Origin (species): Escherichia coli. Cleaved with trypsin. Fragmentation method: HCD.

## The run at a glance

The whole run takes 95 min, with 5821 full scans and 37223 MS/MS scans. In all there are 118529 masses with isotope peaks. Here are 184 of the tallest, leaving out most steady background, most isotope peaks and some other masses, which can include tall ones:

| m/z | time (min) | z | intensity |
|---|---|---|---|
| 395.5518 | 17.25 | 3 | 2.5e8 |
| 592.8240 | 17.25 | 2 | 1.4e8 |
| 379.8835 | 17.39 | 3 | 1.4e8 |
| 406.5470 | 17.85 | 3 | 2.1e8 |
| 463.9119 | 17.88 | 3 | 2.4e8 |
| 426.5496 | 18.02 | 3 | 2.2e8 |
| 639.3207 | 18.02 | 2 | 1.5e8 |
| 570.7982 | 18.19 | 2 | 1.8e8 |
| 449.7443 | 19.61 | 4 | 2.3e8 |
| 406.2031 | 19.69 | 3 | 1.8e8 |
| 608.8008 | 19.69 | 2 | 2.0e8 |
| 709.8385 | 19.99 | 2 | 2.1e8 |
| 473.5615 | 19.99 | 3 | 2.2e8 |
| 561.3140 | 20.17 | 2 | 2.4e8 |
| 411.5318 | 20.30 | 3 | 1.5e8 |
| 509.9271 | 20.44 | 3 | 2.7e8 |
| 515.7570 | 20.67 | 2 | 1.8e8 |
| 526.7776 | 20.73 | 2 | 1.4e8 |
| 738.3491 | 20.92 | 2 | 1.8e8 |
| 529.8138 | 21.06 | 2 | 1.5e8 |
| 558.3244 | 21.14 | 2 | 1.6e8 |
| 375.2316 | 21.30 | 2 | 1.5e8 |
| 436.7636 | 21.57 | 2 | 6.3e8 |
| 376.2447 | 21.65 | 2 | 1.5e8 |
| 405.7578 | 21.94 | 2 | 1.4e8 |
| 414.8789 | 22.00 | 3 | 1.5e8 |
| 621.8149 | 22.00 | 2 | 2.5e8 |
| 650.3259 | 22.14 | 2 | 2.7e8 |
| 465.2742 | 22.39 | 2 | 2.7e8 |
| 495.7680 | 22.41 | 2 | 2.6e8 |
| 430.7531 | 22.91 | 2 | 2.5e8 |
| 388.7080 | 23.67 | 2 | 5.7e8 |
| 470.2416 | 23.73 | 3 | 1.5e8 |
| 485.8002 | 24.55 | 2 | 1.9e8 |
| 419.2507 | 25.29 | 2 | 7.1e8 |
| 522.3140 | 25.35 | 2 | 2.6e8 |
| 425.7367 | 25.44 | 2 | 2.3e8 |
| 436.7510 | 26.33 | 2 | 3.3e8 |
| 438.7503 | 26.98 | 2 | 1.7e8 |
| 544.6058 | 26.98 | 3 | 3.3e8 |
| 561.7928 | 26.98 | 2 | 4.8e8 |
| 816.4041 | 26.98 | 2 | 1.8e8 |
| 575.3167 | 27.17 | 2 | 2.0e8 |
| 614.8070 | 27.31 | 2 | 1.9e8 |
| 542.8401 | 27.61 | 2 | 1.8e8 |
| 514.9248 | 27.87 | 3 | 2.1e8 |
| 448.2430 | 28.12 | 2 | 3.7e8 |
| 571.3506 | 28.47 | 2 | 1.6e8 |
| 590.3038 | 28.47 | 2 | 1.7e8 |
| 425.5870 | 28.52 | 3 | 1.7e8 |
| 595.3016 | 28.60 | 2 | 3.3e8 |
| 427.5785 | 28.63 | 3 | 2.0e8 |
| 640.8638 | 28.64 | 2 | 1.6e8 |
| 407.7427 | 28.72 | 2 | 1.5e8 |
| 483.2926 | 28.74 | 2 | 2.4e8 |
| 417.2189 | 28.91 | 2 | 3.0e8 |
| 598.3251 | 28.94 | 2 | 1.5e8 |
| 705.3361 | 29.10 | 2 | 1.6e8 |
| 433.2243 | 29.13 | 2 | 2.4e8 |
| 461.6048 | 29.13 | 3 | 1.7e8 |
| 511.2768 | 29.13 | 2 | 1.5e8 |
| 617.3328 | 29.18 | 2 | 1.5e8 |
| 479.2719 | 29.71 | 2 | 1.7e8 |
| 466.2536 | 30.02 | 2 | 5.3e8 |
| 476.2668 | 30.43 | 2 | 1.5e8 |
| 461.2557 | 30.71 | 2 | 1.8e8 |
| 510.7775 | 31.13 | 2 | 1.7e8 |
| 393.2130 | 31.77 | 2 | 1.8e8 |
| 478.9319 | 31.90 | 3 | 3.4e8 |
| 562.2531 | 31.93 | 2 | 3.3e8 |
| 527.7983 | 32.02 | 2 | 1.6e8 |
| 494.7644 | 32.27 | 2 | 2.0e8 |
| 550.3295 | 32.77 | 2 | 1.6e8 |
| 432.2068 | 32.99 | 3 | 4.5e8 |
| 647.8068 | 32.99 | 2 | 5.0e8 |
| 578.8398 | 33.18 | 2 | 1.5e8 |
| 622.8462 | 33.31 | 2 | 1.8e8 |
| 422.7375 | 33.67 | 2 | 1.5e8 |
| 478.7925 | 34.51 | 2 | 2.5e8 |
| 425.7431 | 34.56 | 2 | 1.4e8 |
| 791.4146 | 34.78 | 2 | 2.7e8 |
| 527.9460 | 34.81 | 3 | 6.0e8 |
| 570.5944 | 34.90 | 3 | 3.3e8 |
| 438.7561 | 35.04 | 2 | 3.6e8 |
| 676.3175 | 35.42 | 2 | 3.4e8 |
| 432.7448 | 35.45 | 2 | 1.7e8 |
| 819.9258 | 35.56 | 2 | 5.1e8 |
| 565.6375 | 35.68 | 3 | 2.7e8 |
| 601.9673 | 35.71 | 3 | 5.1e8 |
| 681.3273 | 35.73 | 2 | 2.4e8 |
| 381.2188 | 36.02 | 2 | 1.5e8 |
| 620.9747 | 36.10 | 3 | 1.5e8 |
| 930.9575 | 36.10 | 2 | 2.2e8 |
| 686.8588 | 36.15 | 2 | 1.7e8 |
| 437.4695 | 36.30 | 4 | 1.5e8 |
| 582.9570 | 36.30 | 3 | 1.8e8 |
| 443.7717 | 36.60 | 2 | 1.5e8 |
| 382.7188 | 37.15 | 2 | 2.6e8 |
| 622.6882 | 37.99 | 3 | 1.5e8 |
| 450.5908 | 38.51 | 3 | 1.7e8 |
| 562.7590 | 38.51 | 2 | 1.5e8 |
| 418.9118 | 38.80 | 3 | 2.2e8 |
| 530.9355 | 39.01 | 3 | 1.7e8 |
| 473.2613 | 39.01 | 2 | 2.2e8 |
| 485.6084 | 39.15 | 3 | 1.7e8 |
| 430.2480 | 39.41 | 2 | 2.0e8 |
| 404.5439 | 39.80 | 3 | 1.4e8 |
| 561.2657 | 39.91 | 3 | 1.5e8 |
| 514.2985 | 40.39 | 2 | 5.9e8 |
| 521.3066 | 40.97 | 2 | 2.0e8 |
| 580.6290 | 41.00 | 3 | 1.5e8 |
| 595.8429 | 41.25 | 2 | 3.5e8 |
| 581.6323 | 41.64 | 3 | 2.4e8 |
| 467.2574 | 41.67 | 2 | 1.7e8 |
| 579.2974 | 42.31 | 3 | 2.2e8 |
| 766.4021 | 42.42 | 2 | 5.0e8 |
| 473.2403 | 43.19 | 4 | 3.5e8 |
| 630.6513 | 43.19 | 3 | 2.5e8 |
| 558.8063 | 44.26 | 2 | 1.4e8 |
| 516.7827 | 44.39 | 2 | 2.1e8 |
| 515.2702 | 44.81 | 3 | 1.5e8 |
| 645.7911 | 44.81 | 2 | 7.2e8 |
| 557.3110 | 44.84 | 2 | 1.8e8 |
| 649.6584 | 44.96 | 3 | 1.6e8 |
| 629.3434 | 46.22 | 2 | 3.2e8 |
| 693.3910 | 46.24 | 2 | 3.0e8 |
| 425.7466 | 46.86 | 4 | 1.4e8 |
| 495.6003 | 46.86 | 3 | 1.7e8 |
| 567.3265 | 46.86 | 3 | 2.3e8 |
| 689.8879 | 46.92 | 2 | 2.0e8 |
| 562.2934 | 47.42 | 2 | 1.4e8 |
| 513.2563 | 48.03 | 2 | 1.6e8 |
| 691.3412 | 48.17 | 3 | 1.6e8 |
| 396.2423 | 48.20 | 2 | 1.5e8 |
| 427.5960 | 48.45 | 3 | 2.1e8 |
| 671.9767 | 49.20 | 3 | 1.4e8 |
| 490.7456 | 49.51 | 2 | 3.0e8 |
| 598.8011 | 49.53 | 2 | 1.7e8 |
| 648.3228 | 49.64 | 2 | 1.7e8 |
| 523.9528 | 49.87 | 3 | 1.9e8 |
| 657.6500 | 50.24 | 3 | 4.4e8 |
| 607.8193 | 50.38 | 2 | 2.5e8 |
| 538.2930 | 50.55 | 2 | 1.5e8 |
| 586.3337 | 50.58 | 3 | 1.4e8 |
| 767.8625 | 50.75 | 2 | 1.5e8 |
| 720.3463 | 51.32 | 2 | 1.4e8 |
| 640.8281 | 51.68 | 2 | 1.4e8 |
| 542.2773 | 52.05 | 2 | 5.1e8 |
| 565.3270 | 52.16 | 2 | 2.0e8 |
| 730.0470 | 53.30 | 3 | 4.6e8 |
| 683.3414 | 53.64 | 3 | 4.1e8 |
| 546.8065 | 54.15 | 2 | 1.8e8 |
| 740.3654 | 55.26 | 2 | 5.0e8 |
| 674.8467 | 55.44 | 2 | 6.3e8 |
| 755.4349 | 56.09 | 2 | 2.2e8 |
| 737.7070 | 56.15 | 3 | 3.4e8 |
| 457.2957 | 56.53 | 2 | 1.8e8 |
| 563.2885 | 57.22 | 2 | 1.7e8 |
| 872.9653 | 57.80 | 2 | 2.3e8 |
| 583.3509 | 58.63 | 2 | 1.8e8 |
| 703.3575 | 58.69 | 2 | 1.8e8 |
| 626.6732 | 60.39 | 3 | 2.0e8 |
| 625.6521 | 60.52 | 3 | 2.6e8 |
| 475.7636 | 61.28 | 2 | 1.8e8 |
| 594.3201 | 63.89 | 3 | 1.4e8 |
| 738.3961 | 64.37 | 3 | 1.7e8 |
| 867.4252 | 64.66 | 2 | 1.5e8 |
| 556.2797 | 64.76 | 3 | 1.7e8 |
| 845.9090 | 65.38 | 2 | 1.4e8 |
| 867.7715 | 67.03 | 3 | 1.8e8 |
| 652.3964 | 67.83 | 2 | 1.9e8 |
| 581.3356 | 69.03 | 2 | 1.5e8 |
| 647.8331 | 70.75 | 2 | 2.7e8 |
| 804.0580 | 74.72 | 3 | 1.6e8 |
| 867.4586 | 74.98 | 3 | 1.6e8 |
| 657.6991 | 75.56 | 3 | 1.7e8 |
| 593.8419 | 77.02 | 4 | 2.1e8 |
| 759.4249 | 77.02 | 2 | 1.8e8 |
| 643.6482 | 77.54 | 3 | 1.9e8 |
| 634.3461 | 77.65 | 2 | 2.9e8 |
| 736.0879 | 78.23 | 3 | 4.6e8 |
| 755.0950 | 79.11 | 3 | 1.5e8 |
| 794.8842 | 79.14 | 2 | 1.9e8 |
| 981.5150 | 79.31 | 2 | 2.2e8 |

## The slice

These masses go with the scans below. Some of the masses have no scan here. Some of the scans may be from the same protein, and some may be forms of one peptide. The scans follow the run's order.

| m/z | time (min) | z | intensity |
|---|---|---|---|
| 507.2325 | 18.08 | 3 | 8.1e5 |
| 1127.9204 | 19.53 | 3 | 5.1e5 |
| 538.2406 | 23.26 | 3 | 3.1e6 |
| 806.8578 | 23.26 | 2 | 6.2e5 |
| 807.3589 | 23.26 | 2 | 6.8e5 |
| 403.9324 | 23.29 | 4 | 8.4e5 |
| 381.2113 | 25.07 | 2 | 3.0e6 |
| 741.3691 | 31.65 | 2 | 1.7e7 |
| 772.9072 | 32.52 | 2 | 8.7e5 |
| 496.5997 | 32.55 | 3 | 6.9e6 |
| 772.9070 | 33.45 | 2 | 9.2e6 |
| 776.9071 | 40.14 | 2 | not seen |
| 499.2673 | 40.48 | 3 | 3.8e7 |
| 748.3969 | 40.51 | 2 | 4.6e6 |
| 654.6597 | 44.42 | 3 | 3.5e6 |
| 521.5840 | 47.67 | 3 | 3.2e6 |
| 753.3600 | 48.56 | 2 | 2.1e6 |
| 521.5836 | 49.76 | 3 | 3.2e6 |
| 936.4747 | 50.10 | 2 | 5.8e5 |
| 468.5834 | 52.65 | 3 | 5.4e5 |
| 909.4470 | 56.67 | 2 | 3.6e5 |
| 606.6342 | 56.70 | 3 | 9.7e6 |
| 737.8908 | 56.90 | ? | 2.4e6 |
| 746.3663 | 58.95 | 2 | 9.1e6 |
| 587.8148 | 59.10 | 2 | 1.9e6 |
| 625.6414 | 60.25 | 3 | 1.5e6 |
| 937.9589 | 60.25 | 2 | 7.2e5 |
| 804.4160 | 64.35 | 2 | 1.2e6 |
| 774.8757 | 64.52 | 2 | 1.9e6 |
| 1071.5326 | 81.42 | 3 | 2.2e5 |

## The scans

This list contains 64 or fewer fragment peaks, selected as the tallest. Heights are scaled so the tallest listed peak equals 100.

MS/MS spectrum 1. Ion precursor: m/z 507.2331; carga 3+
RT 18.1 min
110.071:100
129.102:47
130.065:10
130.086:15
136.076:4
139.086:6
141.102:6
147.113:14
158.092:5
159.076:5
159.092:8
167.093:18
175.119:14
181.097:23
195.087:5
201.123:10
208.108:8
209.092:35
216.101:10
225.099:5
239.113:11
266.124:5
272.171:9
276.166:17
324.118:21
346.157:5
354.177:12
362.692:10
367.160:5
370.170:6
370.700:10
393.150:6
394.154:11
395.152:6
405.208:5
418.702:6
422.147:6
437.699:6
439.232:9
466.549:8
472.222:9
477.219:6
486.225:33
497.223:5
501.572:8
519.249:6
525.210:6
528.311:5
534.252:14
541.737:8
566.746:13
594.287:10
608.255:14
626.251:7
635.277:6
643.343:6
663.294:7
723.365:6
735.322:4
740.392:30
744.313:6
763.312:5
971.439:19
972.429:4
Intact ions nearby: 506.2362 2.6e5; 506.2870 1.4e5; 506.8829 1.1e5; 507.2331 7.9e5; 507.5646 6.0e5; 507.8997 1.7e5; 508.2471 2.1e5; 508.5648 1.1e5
First choice: unidentified

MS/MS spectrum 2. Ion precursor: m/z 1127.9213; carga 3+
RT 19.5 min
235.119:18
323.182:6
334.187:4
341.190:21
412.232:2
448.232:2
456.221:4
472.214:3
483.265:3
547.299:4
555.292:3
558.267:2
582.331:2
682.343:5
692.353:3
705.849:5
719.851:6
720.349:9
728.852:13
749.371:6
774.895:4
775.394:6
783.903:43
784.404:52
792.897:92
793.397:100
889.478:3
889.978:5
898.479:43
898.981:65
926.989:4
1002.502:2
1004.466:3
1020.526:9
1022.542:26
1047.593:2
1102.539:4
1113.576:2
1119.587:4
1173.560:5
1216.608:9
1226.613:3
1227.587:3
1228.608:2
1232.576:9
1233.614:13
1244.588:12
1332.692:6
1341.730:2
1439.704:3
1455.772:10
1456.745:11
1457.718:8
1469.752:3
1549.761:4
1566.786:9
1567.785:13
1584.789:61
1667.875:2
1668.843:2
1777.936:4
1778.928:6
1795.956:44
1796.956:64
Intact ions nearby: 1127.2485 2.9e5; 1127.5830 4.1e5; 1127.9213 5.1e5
First choice: no confident match

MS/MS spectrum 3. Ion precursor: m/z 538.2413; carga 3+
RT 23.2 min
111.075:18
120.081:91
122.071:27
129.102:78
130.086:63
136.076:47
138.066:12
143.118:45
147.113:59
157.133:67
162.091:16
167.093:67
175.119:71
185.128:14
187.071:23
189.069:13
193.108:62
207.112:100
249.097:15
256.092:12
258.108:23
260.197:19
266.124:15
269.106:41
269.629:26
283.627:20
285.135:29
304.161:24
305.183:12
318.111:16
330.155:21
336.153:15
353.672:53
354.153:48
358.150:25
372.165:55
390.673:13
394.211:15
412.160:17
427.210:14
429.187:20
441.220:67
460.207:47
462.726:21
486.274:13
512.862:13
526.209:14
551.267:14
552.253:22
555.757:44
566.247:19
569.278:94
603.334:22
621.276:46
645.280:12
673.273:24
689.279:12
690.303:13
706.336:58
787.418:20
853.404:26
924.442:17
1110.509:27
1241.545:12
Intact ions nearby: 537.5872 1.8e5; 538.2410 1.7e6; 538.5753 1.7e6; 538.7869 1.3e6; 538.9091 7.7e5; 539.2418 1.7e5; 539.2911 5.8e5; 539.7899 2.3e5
First choice: SFHMGEAFHQHER (near certain)
Peaks accounted for: 120.081 [immonium F] | 175.119 [y(1)] | 187.071 [internal GE] | 189.069 [internal MG] | 207.112 [a(2)] | 258.108 [internal GEA] | 266.124 [internal HQ] | 269.106 [internal HM] | 285.135 [internal FH] | 304.161 [y(2)] | 318.111 [internal MGE] | 353.672 [y(5)^2+] | 354.153 [b(3)-18] | 372.165 [b(3)] | 427.210 [y(6)^2+] | 441.220 [y(3)] | 460.207 [y(11)^3+] | 462.726 [y(7)^2+] | 551.267 [y(4)-18] | 552.253 [y(4)-17] | 555.757 [y(9)^2+] | 569.278 [y(4)] | 621.276 [y(10)^2+] | 706.336 [y(5)] | 853.404 [y(6)] | 924.442 [y(7)] | 1110.509 [y(9)] | 1241.545 [y(10)]

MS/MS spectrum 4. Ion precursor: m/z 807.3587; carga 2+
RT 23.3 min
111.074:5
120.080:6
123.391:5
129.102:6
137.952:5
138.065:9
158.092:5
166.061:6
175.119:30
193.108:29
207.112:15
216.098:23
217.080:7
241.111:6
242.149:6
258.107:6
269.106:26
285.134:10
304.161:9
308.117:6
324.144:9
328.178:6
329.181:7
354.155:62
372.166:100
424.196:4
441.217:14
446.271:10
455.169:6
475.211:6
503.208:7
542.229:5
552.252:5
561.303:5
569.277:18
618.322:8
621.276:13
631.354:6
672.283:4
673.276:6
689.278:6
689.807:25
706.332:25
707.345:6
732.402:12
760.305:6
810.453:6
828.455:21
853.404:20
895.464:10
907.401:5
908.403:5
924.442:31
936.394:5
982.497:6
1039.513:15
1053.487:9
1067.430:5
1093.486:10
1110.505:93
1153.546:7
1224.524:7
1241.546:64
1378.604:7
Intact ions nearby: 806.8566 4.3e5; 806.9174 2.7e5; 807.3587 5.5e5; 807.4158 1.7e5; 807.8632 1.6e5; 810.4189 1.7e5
First choice: SFHMGEAFHQHER at M+1 (near certain)
Peaks accounted for: 120.080 [immonium F] | 158.092 [y(1)-17] | 175.119 [y(1)] | 207.112 [a(2)] | 241.111 [internal HM-28] | 258.107 [internal GEA] | 269.106 [internal HM] | 285.134 [internal FH] | 304.161 [y(2)] | 354.155 [b(3)-18] | 372.166 [b(3)] | 424.196 [y(3)-17] | 441.217 [y(3)] | 455.169 [internal HMGE] | 475.211 [a(4)] | 503.208 [b(4)] | 552.252 [y(4)-17] | 569.277 [y(4)] | 621.276 [y(10)^2+] | 689.807 [y(11)^2+] | 706.332 [y(5)] | 760.305 [b(7)] | 853.404 [y(6)] | 924.442 [y(7)] | 1053.487 [y(8)] | 1093.486 [y(9)-17] | 1110.505 [y(9)] | 1224.524 [y(10)-17] | 1241.546 [y(10)] | 1378.604 [y(11)]

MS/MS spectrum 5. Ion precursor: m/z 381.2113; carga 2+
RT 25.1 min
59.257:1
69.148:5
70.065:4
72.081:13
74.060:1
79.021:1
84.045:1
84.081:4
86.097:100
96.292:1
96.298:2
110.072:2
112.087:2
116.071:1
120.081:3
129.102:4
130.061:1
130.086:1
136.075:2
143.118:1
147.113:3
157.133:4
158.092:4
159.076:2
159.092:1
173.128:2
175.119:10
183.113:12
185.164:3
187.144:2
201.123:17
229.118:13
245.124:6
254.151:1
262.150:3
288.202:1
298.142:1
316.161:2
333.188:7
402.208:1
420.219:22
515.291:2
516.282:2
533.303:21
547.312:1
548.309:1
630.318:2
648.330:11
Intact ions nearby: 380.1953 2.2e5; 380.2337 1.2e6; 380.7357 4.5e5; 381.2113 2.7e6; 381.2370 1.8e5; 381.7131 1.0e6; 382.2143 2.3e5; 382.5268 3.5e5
First choice: LDLSASR (near certain)
Peaks accounted for: 86.097 [immonium L/I] | 112.087 [immonium R-17] | 158.092 [y(1)-17] | 159.076 [internal SA] | 175.119 [y(1)] | 201.123 [a(2)] | 229.118 [b(2)] | 245.124 [y(2)-17] | 262.150 [y(2)] | 316.161 [y(3)-17] | 333.188 [y(3)] | 402.208 [y(4)-18] | 420.219 [y(4)] | 515.291 [y(5)-18] | 533.303 [y(5)] | 630.318 [y(6)-18] | 648.330 [y(6)]

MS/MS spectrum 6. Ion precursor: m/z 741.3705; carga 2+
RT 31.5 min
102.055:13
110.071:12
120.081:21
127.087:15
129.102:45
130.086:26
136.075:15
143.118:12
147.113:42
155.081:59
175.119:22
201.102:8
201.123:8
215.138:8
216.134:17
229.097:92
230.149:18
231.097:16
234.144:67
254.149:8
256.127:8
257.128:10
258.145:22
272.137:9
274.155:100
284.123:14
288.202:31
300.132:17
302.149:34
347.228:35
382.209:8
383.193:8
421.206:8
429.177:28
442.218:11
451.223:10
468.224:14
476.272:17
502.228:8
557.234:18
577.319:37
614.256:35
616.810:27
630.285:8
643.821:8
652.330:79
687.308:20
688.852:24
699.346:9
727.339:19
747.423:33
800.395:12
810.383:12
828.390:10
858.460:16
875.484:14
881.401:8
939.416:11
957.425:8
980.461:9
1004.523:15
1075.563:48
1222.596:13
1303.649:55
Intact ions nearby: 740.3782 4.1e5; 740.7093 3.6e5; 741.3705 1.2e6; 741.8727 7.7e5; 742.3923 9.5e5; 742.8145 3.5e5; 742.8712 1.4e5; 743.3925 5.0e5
First choice: no reliable match

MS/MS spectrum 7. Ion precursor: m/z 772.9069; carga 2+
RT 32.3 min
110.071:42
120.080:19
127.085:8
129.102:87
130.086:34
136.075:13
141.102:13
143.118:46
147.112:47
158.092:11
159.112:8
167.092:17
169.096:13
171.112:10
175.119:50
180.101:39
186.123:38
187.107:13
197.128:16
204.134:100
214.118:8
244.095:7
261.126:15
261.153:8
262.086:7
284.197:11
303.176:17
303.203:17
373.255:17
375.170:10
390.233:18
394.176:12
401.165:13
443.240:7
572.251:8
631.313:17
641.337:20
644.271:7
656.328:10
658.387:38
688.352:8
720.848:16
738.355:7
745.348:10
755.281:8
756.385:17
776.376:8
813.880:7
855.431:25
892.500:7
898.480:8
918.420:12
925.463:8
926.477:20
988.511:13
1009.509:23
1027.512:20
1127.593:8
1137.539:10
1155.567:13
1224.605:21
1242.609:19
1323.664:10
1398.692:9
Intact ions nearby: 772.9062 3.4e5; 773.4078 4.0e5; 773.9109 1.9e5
First choice: GIIYH(cam)VDATQSVGK (likely)
Peaks accounted for: 110.071 [immonium H] | 129.102 [y(1)-18] | 130.086 [y(1)-17] | 136.075 [immonium Y] | 143.118 [a(2)] | 147.112 [y(1)] | 171.112 [b(2)] | 186.123 [y(2)-18] | 187.107 [y(2)-17] | 204.134 [y(2)] | 284.197 [b(3)] | 303.203 [y(3)] | 390.233 [y(4)] | 631.313 [y(11)^2+] | 641.337 [b(5)] | 855.431 [b(7)] | 898.480 [a(8)] | 926.477 [b(8)] | 1009.509 [b(9)-18] | 1027.512 [b(9)] | 1155.567 [b(10)] | 1224.605 [b(11)-18] | 1242.609 [b(11)] | 1323.664 [b(12)-18] | 1398.692 [b(13)]

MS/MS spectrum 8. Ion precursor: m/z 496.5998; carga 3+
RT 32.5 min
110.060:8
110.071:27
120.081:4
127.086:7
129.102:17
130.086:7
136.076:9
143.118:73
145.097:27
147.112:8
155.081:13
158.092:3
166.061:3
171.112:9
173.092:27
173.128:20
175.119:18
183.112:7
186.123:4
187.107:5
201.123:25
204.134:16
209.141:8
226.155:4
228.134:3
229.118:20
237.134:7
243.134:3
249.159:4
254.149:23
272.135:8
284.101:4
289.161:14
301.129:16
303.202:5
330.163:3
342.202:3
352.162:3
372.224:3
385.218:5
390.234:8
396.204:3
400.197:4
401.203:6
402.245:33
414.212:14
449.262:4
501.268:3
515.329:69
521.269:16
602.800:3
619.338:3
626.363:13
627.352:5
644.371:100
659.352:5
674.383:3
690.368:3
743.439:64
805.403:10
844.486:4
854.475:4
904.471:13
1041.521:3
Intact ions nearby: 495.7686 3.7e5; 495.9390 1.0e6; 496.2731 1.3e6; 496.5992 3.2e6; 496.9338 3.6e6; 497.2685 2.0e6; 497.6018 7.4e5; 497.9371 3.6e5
First choice: GIIYHVDATQSVGK (near certain)
Peaks accounted for: 110.071 [immonium H] | 129.102 [y(1)-18] | 130.086 [y(1)-17] | 136.076 [immonium Y] | 143.118 [a(2)] | 147.112 [y(1)] | 171.112 [b(2)] | 186.123 [y(2)-18] | 187.107 [y(2)-17] | 204.134 [y(2)] | 303.202 [y(3)] | 352.162 [internal HVD] | 372.224 [y(4)-18] | 390.234 [y(4)] | 400.197 [internal YHV] | 414.212 [internal IYH] | 501.268 [y(5)-17] | 521.269 [y(10)^2+] | 602.800 [y(11)^2+] | 619.338 [y(6)] | 805.403 [y(8)] | 904.471 [y(9)] | 1041.521 [y(10)]

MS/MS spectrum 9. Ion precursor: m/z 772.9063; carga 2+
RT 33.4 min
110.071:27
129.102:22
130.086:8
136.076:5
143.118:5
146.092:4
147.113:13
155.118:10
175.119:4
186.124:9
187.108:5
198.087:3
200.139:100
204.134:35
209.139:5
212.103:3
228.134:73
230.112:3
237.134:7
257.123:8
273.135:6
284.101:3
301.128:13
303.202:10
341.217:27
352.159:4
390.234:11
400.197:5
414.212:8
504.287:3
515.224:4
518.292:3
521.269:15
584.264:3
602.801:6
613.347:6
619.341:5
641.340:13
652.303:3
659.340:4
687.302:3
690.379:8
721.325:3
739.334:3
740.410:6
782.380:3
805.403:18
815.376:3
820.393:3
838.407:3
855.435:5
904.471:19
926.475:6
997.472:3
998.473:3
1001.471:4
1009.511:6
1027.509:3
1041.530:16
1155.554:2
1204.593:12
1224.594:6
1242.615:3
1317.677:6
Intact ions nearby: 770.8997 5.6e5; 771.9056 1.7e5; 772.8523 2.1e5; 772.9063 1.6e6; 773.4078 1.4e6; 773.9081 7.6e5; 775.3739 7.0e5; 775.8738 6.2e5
Against scan 8, the neutral mass is about 57.02 Da heavier. The peaks in common include that scan's y(3), y(4), y(6), y(8), y(9), y(10), y(10)^2+ and y(11)^2+. Moved by the same mass: that scan's b(2) to 228.134.
First choice: (cam)-GIIYHVDATQSVGK (likely)
Peaks accounted for: 110.071 [immonium H] | 129.102 [y(1)-18] | 130.086 [y(1)-17] | 136.076 [immonium Y] | 147.113 [y(1)] | 186.124 [y(2)-18] | 187.108 [y(2)-17] | 200.139 [a(2)] | 204.134 [y(2)] | 209.139 [internal HV-28] | 212.103 [internal TQ-18] | 228.134 [b(2)] | 230.112 [internal TQ] | 237.134 [internal HV] | 273.135 [internal YH-28] | 301.128 [internal YH] | 303.202 [y(3)] | 341.217 [b(3)] | 352.159 [internal HVD] | 390.234 [y(4)] | 400.197 [internal YHV] | 414.212 [internal IYH] | 515.224 [internal YHVD] | 518.292 [y(5)] | 521.269 [y(10)^2+] | 602.801 [y(11)^2+] | 613.347 [a(5)] | 619.341 [y(6)] | 641.340 [b(5)] | 659.340 [y(12)^2+] | 690.379 [y(7)] | 740.410 [b(6)] | 805.403 [y(8)] | 855.435 [b(7)] | 904.471 [y(9)] | 926.475 [b(8)] | 1009.511 [b(9)-18] | 1027.509 [b(9)] | 1041.530 [y(10)] | 1204.593 [y(11)] | 1224.594 [b(11)-18] | 1242.615 [b(11)] | 1317.677 [y(12)]

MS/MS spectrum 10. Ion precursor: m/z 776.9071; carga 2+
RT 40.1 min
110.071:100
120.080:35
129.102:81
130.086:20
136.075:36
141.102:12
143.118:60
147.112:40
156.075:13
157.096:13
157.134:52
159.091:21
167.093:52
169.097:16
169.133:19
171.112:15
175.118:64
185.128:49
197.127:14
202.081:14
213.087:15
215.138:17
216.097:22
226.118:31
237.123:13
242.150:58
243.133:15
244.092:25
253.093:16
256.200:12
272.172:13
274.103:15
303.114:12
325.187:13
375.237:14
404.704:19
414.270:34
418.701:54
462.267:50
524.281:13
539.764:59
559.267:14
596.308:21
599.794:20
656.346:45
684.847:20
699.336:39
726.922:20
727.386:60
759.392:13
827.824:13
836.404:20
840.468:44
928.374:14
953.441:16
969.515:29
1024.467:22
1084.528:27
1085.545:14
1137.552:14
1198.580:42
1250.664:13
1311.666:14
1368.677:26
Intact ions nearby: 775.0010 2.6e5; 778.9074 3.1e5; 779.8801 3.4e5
First choice: ALGLNDELAH(cam)SSIR (likely)
Peaks accounted for: 110.071 [immonium H] | 157.134 [a(2)] | 175.118 [y(1)] | 185.128 [b(2)] | 242.150 [b(3)] | 375.237 [y(3)] | 462.267 [y(4)] | 599.794 [y(10)^2+] | 656.346 [y(5)] | 684.847 [y(12)^2+] | 727.386 [y(6)] | 840.468 [y(7)] | 969.515 [y(8)] | 1084.528 [y(9)] | 1198.580 [y(10)] | 1311.666 [y(11)] | 1368.677 [y(12)]

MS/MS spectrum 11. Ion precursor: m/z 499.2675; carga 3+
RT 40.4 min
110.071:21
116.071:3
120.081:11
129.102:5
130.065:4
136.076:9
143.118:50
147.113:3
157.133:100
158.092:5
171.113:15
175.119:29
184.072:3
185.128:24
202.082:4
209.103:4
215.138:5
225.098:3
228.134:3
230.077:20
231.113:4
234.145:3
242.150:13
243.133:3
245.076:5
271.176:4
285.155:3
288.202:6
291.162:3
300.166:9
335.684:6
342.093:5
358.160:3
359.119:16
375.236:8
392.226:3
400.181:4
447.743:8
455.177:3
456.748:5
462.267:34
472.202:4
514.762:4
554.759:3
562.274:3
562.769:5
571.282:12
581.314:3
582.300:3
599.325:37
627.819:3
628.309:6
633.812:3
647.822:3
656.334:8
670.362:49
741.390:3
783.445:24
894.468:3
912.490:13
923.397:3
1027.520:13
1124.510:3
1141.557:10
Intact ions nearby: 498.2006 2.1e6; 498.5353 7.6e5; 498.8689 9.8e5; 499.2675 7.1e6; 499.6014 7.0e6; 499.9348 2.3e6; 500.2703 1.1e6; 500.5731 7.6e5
First choice: ALGLNDELAHSSIR (near certain)
Peaks accounted for: 110.071 [immonium H] | 143.118 [internal LG-28] | 157.133 [a(2)] | 158.092 [y(1)-17] | 171.113 [internal LG] | 175.119 [y(1)] | 185.128 [b(2)] | 202.082 [internal ND-28] | 209.103 [internal AH] | 215.138 [internal EL-28] | 225.098 [internal HS] | 228.134 [internal LN] | 230.077 [internal ND] | 242.150 [b(3)] | 243.133 [internal EL] | 245.076 [internal DE] | 271.176 [y(2)-17] | 285.155 [internal GLN] | 288.202 [y(2)] | 291.162 [y(5)-18^2+] | 300.166 [y(5)^2+] | 335.684 [y(6)^2+] | 358.160 [internal DEL] | 359.119 [internal NDE] | 375.236 [y(3)] | 392.226 [y(7)^2+] | 400.181 [internal GLND] | 447.743 [y(8)-18^2+] | 456.748 [y(8)^2+] | 462.267 [y(4)] | 472.202 [internal LNDE] | 562.274 [y(10)-18^2+] | 562.769 [y(10)-17^2+] | 571.282 [y(10)^2+] | 581.314 [y(5)-18] | 582.300 [y(5)-17] | 599.325 [y(5)] | 627.819 [y(11)^2+] | 647.822 [y(12)-17^2+] | 656.334 [y(12)^2+] | 670.362 [y(6)] | 783.445 [y(7)] | 912.490 [y(8)] | 1027.520 [y(9)] | 1141.557 [y(10)]

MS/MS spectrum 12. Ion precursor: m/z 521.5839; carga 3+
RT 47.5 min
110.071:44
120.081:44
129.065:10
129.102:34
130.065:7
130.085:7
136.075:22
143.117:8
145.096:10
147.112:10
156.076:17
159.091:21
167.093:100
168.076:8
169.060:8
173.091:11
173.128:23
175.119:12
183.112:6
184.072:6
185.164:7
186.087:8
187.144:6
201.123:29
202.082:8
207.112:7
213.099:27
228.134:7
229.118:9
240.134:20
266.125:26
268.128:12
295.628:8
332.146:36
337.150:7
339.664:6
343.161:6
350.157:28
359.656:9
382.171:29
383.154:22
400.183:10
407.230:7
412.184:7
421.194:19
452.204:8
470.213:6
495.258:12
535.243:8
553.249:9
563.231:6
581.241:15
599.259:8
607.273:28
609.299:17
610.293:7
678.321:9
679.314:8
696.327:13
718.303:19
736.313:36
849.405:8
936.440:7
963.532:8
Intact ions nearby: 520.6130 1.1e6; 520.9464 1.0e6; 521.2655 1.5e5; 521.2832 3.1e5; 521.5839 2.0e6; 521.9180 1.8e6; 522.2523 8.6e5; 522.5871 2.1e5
First choice: QGVDLNSIEWAHH(cam) (toss-up); or QGVDLNSIEWAH(cam)H (long shot)
Peaks accounted for, taking the likeliest candidate: 110.071 [immonium H] | 159.091 [immonium W] | 168.076 [b(2)-18] | 169.060 [b(2)-17] | 186.087 [b(2)] | 213.099 [y(1)] | 268.128 [b(3)-17] | 332.146 [y(2)-18] | 343.161 [internal DLN] | 350.157 [y(2)] | 359.656 [y(5)-18^2+] | 382.171 [b(4)-18] | 383.154 [b(4)-17] | 400.183 [b(4)] | 421.194 [y(3)] | 495.258 [b(5)-18] | 607.273 [y(4)] | 609.299 [b(6)-18] | 610.293 [b(6)-17] | 696.327 [b(7)-18] | 718.303 [y(5)-18] | 736.313 [y(5)] | 849.405 [y(6)] | 936.440 [y(7)]

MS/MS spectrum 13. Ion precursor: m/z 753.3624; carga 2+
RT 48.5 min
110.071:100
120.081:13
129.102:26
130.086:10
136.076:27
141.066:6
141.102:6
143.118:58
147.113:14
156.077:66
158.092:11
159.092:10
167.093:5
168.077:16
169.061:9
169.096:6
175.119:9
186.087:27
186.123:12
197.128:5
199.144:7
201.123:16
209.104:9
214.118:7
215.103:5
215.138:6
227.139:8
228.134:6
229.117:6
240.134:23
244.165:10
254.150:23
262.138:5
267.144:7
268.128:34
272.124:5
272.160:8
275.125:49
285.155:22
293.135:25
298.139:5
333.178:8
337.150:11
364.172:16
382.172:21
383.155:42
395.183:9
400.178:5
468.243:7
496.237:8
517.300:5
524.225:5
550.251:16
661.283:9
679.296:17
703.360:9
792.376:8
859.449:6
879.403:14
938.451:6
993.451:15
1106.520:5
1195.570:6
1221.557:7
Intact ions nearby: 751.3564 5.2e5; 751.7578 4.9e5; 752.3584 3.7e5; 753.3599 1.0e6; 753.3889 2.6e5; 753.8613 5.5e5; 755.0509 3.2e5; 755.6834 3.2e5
First choice: QGVDLNSIEWAHH (near certain)
Peaks accounted for: 110.071 [immonium H] | 156.077 [y(1)] | 158.092 [a(2)] | 159.092 [immonium W] | 168.077 [b(2)-18] | 169.061 [b(2)-17] | 186.087 [b(2)] | 201.123 [internal SI] | 209.104 [internal AH] | 215.103 [internal VD] | 228.134 [internal LN] | 229.117 [internal DL] | 267.144 [b(3)-18] | 268.128 [b(3)-17] | 272.124 [internal GVD] | 275.125 [y(2)-18] | 285.155 [b(3)] | 293.135 [y(2)] | 364.172 [y(3)] | 382.172 [b(4)-18] | 383.155 [b(4)-17] | 395.183 [internal WAH] | 400.178 [b(4)] | 496.237 [b(5)-17] | 524.225 [internal EWAH] | 550.251 [y(4)] | 661.283 [y(5)-18] | 679.296 [y(5)] | 792.376 [y(6)] | 879.403 [y(7)] | 938.451 [b(9)-18] | 993.451 [y(8)] | 1195.570 [b(11)-18] | 1221.557 [y(10)]

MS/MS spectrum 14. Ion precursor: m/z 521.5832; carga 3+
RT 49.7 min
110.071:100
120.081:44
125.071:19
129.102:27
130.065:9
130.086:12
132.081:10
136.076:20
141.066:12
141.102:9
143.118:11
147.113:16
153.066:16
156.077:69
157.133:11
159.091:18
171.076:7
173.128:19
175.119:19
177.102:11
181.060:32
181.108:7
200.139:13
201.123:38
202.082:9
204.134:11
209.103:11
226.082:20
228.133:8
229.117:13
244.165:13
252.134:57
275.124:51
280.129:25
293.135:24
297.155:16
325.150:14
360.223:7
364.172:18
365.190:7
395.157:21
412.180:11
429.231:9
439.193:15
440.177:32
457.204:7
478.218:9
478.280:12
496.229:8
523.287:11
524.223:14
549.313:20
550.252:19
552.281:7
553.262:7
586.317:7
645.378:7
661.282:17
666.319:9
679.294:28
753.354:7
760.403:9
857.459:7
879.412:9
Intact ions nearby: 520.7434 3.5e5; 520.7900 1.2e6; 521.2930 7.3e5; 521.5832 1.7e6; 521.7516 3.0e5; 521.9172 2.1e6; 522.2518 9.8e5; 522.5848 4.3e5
First choice: no peptide assigned

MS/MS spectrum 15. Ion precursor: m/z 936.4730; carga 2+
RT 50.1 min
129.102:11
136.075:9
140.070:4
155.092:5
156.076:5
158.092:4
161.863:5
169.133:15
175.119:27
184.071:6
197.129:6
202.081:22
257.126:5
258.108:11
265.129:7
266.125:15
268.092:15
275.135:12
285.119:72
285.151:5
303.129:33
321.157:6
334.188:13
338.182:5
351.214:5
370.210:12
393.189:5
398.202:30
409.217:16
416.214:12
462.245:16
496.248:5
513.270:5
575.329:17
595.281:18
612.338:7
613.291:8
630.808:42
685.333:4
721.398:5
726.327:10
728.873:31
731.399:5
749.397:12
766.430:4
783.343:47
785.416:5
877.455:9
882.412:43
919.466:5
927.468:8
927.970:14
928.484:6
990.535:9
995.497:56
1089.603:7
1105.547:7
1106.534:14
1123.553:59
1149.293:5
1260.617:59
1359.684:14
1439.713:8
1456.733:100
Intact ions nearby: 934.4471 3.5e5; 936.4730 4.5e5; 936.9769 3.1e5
First choice: (cam)-SGTLPVHQIVGMGEAYR (likely)
Peaks accounted for: 136.075 [immonium Y] | 158.092 [y(1)-17] | 169.133 [internal PV-28] | 175.119 [y(1)] | 184.071 [b(2)-18] | 197.129 [internal PV] | 202.081 [b(2)] | 258.108 [internal GEA] | 266.125 [internal HQ] | 275.135 [a(3)] | 285.119 [b(3)-18] | 303.129 [b(3)] | 321.157 [y(2)-17] | 334.188 [internal PVH] | 338.182 [y(2)] | 398.202 [b(4)-18] | 409.217 [y(3)] | 416.214 [b(4)] | 462.245 [internal PVHQ] | 513.270 [b(5)] | 575.329 [internal PVHQI] | 595.281 [y(5)] | 612.338 [b(6)] | 630.808 [y(11)^2+] | 721.398 [a(7)] | 726.327 [y(6)] | 728.873 [y(13)^2+] | 749.397 [b(7)] | 783.343 [y(7)] | 785.416 [y(14)^2+] | 877.455 [b(8)] | 882.412 [y(8)] | 927.468 [prec-18^2+] | 927.970 [prec-17^2+] | 990.535 [b(9)] | 995.497 [y(9)] | 1089.603 [b(10)] | 1105.547 [y(10)-18] | 1106.534 [y(10)-17] | 1123.553 [y(10)] | 1260.617 [y(11)] | 1359.684 [y(12)] | 1439.713 [y(13)-17] | 1456.733 [y(13)]

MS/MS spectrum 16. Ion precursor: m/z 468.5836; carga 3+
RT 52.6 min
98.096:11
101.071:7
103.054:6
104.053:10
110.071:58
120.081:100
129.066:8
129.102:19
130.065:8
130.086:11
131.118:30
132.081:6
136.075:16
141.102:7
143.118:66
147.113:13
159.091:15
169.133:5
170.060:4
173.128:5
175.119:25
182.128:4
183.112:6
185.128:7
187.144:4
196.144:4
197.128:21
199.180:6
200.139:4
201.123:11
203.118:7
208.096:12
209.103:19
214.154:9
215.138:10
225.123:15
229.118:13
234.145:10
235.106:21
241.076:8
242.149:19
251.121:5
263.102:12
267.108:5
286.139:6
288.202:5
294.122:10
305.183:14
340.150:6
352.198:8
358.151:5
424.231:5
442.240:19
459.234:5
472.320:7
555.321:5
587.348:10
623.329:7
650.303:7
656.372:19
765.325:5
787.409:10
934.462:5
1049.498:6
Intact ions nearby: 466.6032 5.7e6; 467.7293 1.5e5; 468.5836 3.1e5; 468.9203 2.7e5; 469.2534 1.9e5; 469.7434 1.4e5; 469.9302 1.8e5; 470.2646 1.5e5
First choice: LQIDFMTIHASK (near certain)
Peaks accounted for: 101.071 [immonium Q] | 104.053 [immonium M] | 110.071 [immonium H] | 120.081 [immonium F] | 129.102 [y(1)-18] | 130.086 [y(1)-17] | 147.113 [y(1)] | 214.154 [a(2)] | 225.123 [b(2)-17] | 234.145 [y(2)] | 242.149 [b(2)] | 305.183 [y(3)] | 352.198 [internal TIH] | 424.231 [y(4)-18] | 442.240 [y(4)] | 459.234 [y(8)-17^2+] | 555.321 [y(5)] | 656.372 [y(6)] | 787.409 [y(7)] | 1049.498 [y(9)]

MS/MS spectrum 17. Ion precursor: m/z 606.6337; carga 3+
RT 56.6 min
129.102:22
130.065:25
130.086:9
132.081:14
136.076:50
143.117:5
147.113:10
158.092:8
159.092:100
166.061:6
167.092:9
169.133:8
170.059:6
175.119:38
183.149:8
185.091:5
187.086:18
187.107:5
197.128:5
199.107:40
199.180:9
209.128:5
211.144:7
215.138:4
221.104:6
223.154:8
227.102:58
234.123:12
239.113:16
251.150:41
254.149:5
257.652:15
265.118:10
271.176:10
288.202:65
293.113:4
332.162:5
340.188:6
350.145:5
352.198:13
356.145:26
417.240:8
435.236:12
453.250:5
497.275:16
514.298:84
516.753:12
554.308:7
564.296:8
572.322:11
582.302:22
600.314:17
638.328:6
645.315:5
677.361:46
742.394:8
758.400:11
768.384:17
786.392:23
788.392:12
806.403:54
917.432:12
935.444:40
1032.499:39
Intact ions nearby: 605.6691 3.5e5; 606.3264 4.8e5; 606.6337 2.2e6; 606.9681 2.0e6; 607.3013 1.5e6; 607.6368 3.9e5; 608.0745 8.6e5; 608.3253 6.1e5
First choice: LHTTFWPEEYPEIR (near certain)
Peaks accounted for: 136.076 [immonium Y] | 158.092 [y(1)-17] | 159.092 [immonium W] | 175.119 [y(1)] | 199.107 [internal PE-28] | 209.128 [y(3)^2+] | 221.104 [internal HT-18] | 223.154 [a(2)] | 227.102 [internal PE] | 239.113 [internal HT] | 251.150 [b(2)] | 257.652 [y(4)^2+] | 265.118 [internal EY-28] | 271.176 [y(2)-17] | 288.202 [y(2)] | 293.113 [internal EY] | 340.188 [internal PEI] | 352.198 [b(3)] | 356.145 [internal PEE] | 435.236 [b(4)-18] | 453.250 [b(4)] | 497.275 [y(4)-17] | 514.298 [y(4)] | 516.753 [y(8)^2+] | 572.322 [a(5)] | 582.302 [b(5)-18] | 600.314 [b(5)] | 677.361 [y(5)] | 758.400 [a(6)] | 768.384 [b(6)-18] | 786.392 [b(6)] | 788.392 [y(6)-18] | 806.403 [y(6)] | 917.432 [y(7)-18] | 935.444 [y(7)] | 1032.499 [y(8)]

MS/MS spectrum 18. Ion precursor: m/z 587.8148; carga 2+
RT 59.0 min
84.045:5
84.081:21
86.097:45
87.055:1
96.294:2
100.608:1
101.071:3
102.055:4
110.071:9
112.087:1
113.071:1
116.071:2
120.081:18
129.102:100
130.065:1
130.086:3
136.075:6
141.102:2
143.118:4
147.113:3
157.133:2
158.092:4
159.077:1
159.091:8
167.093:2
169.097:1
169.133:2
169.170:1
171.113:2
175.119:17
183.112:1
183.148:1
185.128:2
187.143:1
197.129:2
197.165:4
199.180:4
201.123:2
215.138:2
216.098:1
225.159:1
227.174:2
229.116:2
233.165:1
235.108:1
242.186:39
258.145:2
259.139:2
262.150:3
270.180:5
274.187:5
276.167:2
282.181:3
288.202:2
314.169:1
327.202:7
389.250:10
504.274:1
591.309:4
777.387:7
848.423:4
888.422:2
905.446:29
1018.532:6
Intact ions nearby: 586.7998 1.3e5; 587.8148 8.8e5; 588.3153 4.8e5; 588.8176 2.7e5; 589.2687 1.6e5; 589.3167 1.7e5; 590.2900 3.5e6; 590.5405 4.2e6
First choice: (cam)-VLGAWSDLTR (very likely)
Peaks accounted for: 86.097 [immonium L/I] | 112.087 [immonium R-17] | 129.102 [a(1)] | 143.118 [internal LG-28] | 158.092 [y(1)-17] | 159.091 [immonium W] | 171.113 [internal LG] | 175.119 [y(1)] | 187.143 [internal LT-28] | 197.129 [internal LT-18] | 201.123 [internal DL-28] | 215.138 [internal LT] | 229.116 [internal DL] | 242.186 [a(2)] | 259.139 [y(2)-17] | 270.180 [b(2)] | 276.167 [y(2)] | 327.202 [b(3)] | 389.250 [y(3)] | 504.274 [y(4)] | 591.309 [y(5)] | 777.387 [y(6)] | 848.423 [y(7)] | 888.422 [y(8)-17] | 905.446 [y(8)] | 1018.532 [y(9)]

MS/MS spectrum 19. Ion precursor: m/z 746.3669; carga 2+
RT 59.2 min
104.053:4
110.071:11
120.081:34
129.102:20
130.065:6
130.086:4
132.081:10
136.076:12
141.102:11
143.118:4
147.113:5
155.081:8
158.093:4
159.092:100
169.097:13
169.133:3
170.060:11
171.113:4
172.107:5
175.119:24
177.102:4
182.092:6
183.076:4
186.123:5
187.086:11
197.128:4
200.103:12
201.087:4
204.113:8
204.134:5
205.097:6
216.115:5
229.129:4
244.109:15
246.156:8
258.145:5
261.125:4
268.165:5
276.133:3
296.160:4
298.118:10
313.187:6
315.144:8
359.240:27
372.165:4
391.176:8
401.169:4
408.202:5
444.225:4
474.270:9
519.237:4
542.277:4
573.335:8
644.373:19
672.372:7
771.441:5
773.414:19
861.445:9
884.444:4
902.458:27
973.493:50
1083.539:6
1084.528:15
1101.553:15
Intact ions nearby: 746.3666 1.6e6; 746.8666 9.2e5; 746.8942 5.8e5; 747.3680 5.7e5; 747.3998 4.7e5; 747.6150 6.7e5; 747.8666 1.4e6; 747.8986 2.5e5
First choice: FGWQAEEAVDIAR (near certain)
Peaks accounted for: 120.081 [immonium F] | 143.118 [internal AV-28] | 158.093 [y(1)-17] | 159.092 [immonium W] | 171.113 [internal AV] | 172.107 [internal QA-28] | 175.119 [y(1)] | 177.102 [a(2)] | 183.076 [internal AE-18] | 187.086 [b(2)-18] | 200.103 [internal QA] | 201.087 [internal AE] | 205.097 [b(2)] | 216.115 [internal GW-28] | 229.129 [y(2)-17] | 244.109 [internal GW] | 246.156 [y(2)] | 315.144 [internal WQ] | 359.240 [y(3)] | 372.165 [internal GWQ] | 391.176 [b(3)] | 401.169 [internal AEEA] | 474.270 [y(4)] | 519.237 [b(4)] | 542.277 [y(10)-18^2+] | 573.335 [y(5)] | 644.373 [y(6)] | 773.414 [y(7)] | 884.444 [y(8)-18] | 902.458 [y(8)] | 973.493 [y(9)] | 1083.539 [y(10)-18] | 1084.528 [y(10)-17] | 1101.553 [y(10)]

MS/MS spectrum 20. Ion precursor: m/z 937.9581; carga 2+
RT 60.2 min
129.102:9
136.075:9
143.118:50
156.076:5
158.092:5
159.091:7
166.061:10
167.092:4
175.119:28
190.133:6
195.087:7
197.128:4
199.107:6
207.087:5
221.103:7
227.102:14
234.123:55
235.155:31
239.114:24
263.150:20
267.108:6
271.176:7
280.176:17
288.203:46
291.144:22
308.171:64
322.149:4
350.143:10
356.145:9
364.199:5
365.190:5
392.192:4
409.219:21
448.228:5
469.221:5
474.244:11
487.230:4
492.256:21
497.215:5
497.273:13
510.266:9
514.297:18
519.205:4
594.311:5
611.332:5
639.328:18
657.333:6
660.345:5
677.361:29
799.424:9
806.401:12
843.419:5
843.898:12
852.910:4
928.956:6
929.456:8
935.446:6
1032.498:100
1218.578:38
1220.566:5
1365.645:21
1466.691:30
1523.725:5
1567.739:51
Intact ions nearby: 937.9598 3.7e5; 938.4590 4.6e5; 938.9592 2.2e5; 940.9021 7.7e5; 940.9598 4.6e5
Relative to scan 17, this peptide measures about 57.02 Da heavier. Shared peaks include that scan's y(1), y(2), y(4), y(5), y(6), y(7) and y(8). Moved by the same mass: that scan's b(2) to 308.171, b(3) to 409.219, b(4) to 510.266, b(5) to 657.333, b(6) to 843.419.
First choice: (cam)-LHTTFWPEEYPEIR (very likely)
Peaks accounted for: 136.075 [immonium Y] | 143.118 [a(1)] | 158.092 [y(1)-17] | 159.091 [immonium W] | 175.119 [y(1)] | 199.107 [internal PE-28] | 221.103 [internal HT-18] | 227.102 [internal PE] | 239.114 [internal HT] | 271.176 [y(2)-17] | 280.176 [a(2)] | 288.203 [y(2)] | 308.171 [b(2)] | 356.145 [internal PEE] | 409.219 [b(3)] | 487.230 [internal HTTF] | 492.256 [b(4)-18] | 497.273 [y(4)-17] | 510.266 [b(4)] | 514.297 [y(4)] | 519.205 [internal PEEY] | 639.328 [b(5)-18] | 657.333 [b(5)] | 677.361 [y(5)] | 806.401 [y(6)] | 843.419 [b(6)] | 843.898 [y(13)-18^2+] | 852.910 [y(13)^2+] | 928.956 [prec-18^2+] | 929.456 [prec-18^2+ M+1] | 935.446 [y(7)] | 1032.498 [y(8)] | 1218.578 [y(9)] | 1365.645 [y(10)] | 1466.691 [y(11)] | 1567.739 [y(12)]

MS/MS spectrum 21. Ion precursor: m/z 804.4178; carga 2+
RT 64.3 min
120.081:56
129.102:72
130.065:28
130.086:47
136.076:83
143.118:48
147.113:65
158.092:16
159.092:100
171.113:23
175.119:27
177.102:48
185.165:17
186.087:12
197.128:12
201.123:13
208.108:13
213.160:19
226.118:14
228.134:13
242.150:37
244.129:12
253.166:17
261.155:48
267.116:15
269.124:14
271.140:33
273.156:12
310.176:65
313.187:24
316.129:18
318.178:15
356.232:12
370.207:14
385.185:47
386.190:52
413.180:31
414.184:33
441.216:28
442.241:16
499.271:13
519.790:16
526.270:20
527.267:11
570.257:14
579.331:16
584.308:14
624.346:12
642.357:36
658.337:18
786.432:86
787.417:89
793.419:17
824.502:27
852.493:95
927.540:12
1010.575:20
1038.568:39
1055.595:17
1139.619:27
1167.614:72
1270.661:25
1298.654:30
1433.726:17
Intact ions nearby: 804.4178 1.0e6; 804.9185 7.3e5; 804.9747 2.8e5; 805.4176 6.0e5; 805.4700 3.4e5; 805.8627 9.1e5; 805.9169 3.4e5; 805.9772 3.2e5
First choice: LRD(cam)LSPLWEMYK (toss-up); or (cam)-LRDLSPLWEMYK (long shot)
Peaks accounted for, taking the likeliest candidate: 129.102 [y(1)-18] | 130.086 [y(1)-17] | 136.076 [immonium Y] | 147.113 [y(1)] | 159.092 [immonium W] | 253.166 [b(2)-17] | 310.176 [y(2)] | 370.207 [b(6)^2+] | 441.216 [y(3)] | 442.241 [b(3)] | 519.790 [b(8)^2+] | 570.257 [y(4)] | 584.308 [b(9)^2+] | 624.346 [b(5)-18] | 642.357 [b(5)] | 824.502 [a(7)] | 852.493 [b(7)] | 1010.575 [a(8)] | 1038.568 [b(8)] | 1139.619 [a(9)] | 1167.614 [b(9)] | 1270.661 [a(10)] | 1298.654 [b(10)]

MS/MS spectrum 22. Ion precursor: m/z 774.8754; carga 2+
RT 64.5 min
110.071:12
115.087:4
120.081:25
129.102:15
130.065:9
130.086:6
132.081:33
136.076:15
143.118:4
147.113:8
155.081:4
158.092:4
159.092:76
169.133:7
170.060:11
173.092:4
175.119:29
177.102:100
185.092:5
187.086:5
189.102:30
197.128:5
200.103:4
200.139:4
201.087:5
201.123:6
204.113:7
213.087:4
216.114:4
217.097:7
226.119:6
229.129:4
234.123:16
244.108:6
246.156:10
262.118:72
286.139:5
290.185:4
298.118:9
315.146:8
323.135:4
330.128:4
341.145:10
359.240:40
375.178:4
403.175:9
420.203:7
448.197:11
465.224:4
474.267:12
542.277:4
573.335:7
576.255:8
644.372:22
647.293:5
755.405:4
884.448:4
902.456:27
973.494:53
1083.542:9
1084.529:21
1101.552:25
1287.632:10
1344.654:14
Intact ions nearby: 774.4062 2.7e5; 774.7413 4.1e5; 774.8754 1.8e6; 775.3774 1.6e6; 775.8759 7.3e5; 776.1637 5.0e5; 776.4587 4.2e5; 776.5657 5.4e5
Compared with scan 19, this peptide measures about 57.02 Da heavier. Recurring here: scan 19's y(2), y(3), y(4), y(5), y(6), y(8), y(9) and y(10). Moved by the same mass: that scan's b(2) to 262.118, b(3) to 448.197, b(4) to 576.255.
First choice: (cam)-FGWQAEEAVDIAR (very likely)
Peaks accounted for: 120.081 [immonium F] | 158.092 [y(1)-17] | 159.092 [immonium W] | 173.092 [internal AE-28] | 175.119 [y(1)] | 177.102 [a(1)] | 200.103 [internal QA] | 201.087 [internal AE] | 229.129 [y(2)-17] | 234.123 [a(2)] | 244.108 [b(2)-18] | 246.156 [y(2)] | 262.118 [b(2)] | 286.139 [internal AVD] | 315.146 [internal WQ] | 330.128 [internal AEE] | 359.240 [y(3)] | 420.203 [a(3)] | 448.197 [b(3)] | 474.267 [y(4)] | 542.277 [y(10)-18^2+] | 573.335 [y(5)] | 576.255 [b(4)] | 644.372 [y(6)] | 647.293 [b(5)] | 755.405 [y(7)-18] | 884.448 [y(8)-18] | 902.456 [y(8)] | 973.494 [y(9)] | 1083.542 [y(10)-18] | 1084.529 [y(10)-17] | 1101.552 [y(10)] | 1287.632 [y(11)] | 1344.654 [y(12)]

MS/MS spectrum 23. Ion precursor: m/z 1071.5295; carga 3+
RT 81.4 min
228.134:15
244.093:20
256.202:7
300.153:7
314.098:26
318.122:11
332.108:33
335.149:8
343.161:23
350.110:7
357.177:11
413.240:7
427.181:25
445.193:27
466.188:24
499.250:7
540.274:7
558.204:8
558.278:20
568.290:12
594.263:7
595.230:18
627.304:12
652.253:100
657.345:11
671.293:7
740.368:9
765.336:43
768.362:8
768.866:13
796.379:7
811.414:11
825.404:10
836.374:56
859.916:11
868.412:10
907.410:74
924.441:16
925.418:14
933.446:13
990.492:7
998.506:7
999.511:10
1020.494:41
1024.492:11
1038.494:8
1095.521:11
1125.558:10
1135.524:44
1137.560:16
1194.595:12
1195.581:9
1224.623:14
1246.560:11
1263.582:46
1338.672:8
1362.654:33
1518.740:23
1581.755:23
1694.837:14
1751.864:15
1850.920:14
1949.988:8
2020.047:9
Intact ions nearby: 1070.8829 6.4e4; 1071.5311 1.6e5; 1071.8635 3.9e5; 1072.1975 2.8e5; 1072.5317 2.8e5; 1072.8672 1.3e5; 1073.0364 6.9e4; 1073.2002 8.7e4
First choice: DDTILVSIMHVNNEIGVVQDIAAIGEMC(cam)R (near certain)
Peaks accounted for: 228.134 [internal VQ] | 244.093 [internal NE] | 300.153 [internal EIG] | 314.098 [b(3)-18] | 318.122 [y(2)-17] | 332.108 [b(3)] | 335.149 [y(2)] | 343.161 [internal VQD] | 357.177 [internal NEI] | 427.181 [b(4)-18] | 445.193 [b(4)] | 466.188 [y(3)] | 558.278 [b(5)] | 595.230 [y(4)] | 652.253 [y(5)] | 657.345 [b(6)] | 765.336 [y(6)] | 836.374 [y(7)] | 907.410 [y(8)] | 1020.494 [y(9)] | 1125.558 [b(10)] | 1135.524 [y(10)] | 1224.623 [b(11)] | 1246.560 [y(11)-17] | 1263.582 [y(11)] | 1338.672 [b(12)] | 1362.654 [y(12)] | 1518.740 [y(14)] | 1581.755 [b(14)] | 1694.837 [b(15)] | 1751.864 [b(16)] | 1850.920 [b(17)] | 1949.988 [b(18)]

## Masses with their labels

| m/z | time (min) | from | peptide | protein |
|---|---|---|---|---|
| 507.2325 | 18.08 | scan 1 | no label | - |
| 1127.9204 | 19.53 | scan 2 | no label | - |
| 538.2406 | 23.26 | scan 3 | SFHMGEAFHQHER | yihX |
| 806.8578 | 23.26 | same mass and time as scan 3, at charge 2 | SFHMGEAFHQHER | yihX |
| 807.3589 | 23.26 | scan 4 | SFHMGEAFHQHER at M+1 | yihX |
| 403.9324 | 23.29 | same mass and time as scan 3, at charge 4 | SFHMGEAFHQHER | yihX |
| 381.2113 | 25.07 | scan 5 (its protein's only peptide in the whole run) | LDLSASR | yqjK (rests on one peptide) |
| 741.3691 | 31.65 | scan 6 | no label | - |
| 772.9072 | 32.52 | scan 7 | GIIYH(cam)VDATQSVGK (uncertain) | iscS, if the peptide is right |
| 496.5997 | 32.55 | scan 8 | GIIYHVDATQSVGK | iscS |
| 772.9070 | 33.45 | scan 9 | (cam)-GIIYHVDATQSVGK (uncertain) | iscS, if the peptide is right |
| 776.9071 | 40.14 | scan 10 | ALGLNDELAH(cam)SSIR (uncertain) | iscS, if the peptide is right |
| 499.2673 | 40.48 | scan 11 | ALGLNDELAHSSIR | iscS |
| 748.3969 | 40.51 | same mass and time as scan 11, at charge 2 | ALGLNDELAHSSIR | iscS |
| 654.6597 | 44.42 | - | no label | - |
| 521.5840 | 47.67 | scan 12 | QGVDLNSIEWAHH(cam) (only a guess) | iscS, if the peptide is right |
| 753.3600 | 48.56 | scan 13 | QGVDLNSIEWAHH | iscS |
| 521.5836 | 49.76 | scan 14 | no label | - |
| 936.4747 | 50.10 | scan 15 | (cam)-SGTLPVHQIVGMGEAYR (uncertain) | iscS, if the peptide is right |
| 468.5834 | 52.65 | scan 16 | LQIDFMTIHASK | helD |
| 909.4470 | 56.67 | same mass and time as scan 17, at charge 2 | LHTTFWPEEYPEIR | yihX |
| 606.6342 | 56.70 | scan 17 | LHTTFWPEEYPEIR | yihX |
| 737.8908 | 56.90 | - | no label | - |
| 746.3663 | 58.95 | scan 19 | FGWQAEEAVDIAR | iscS |
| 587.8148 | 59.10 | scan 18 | (cam)-VLGAWSDLTR | yihX |
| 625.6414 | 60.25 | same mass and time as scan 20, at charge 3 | (cam)-LHTTFWPEEYPEIR | yihX |
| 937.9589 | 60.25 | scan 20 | (cam)-LHTTFWPEEYPEIR | yihX |
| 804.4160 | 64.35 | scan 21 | LRD(cam)LSPLWEMYK (uncertain) | iscS, if the peptide is right |
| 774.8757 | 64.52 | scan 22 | (cam)-FGWQAEEAVDIAR | iscS |
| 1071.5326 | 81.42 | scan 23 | DDTILVSIMHVNNEIGVVQDIAAIGEMC(cam)R | iscS |

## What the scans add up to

- Scans 3, 4, 17, 18 and 20: 3 peptides of Alpha-D-glucose 1-phosphate phosphatase YihX (yihX, P0A8Y3). These scans cover residues 19-28, 37-49 and 112-125 of its 199 residues.
- Scans 8, 11, 13, 19, 22 and 23: 5 peptides of Cysteine desulfurase IscS (iscS, P0A6B9). These scans cover residues 43-55, 143-171, 174-187, 341-354 and 392-404 of its 404 residues. Scans 7, 9, 10, 12, 15 and 21 may belong here too.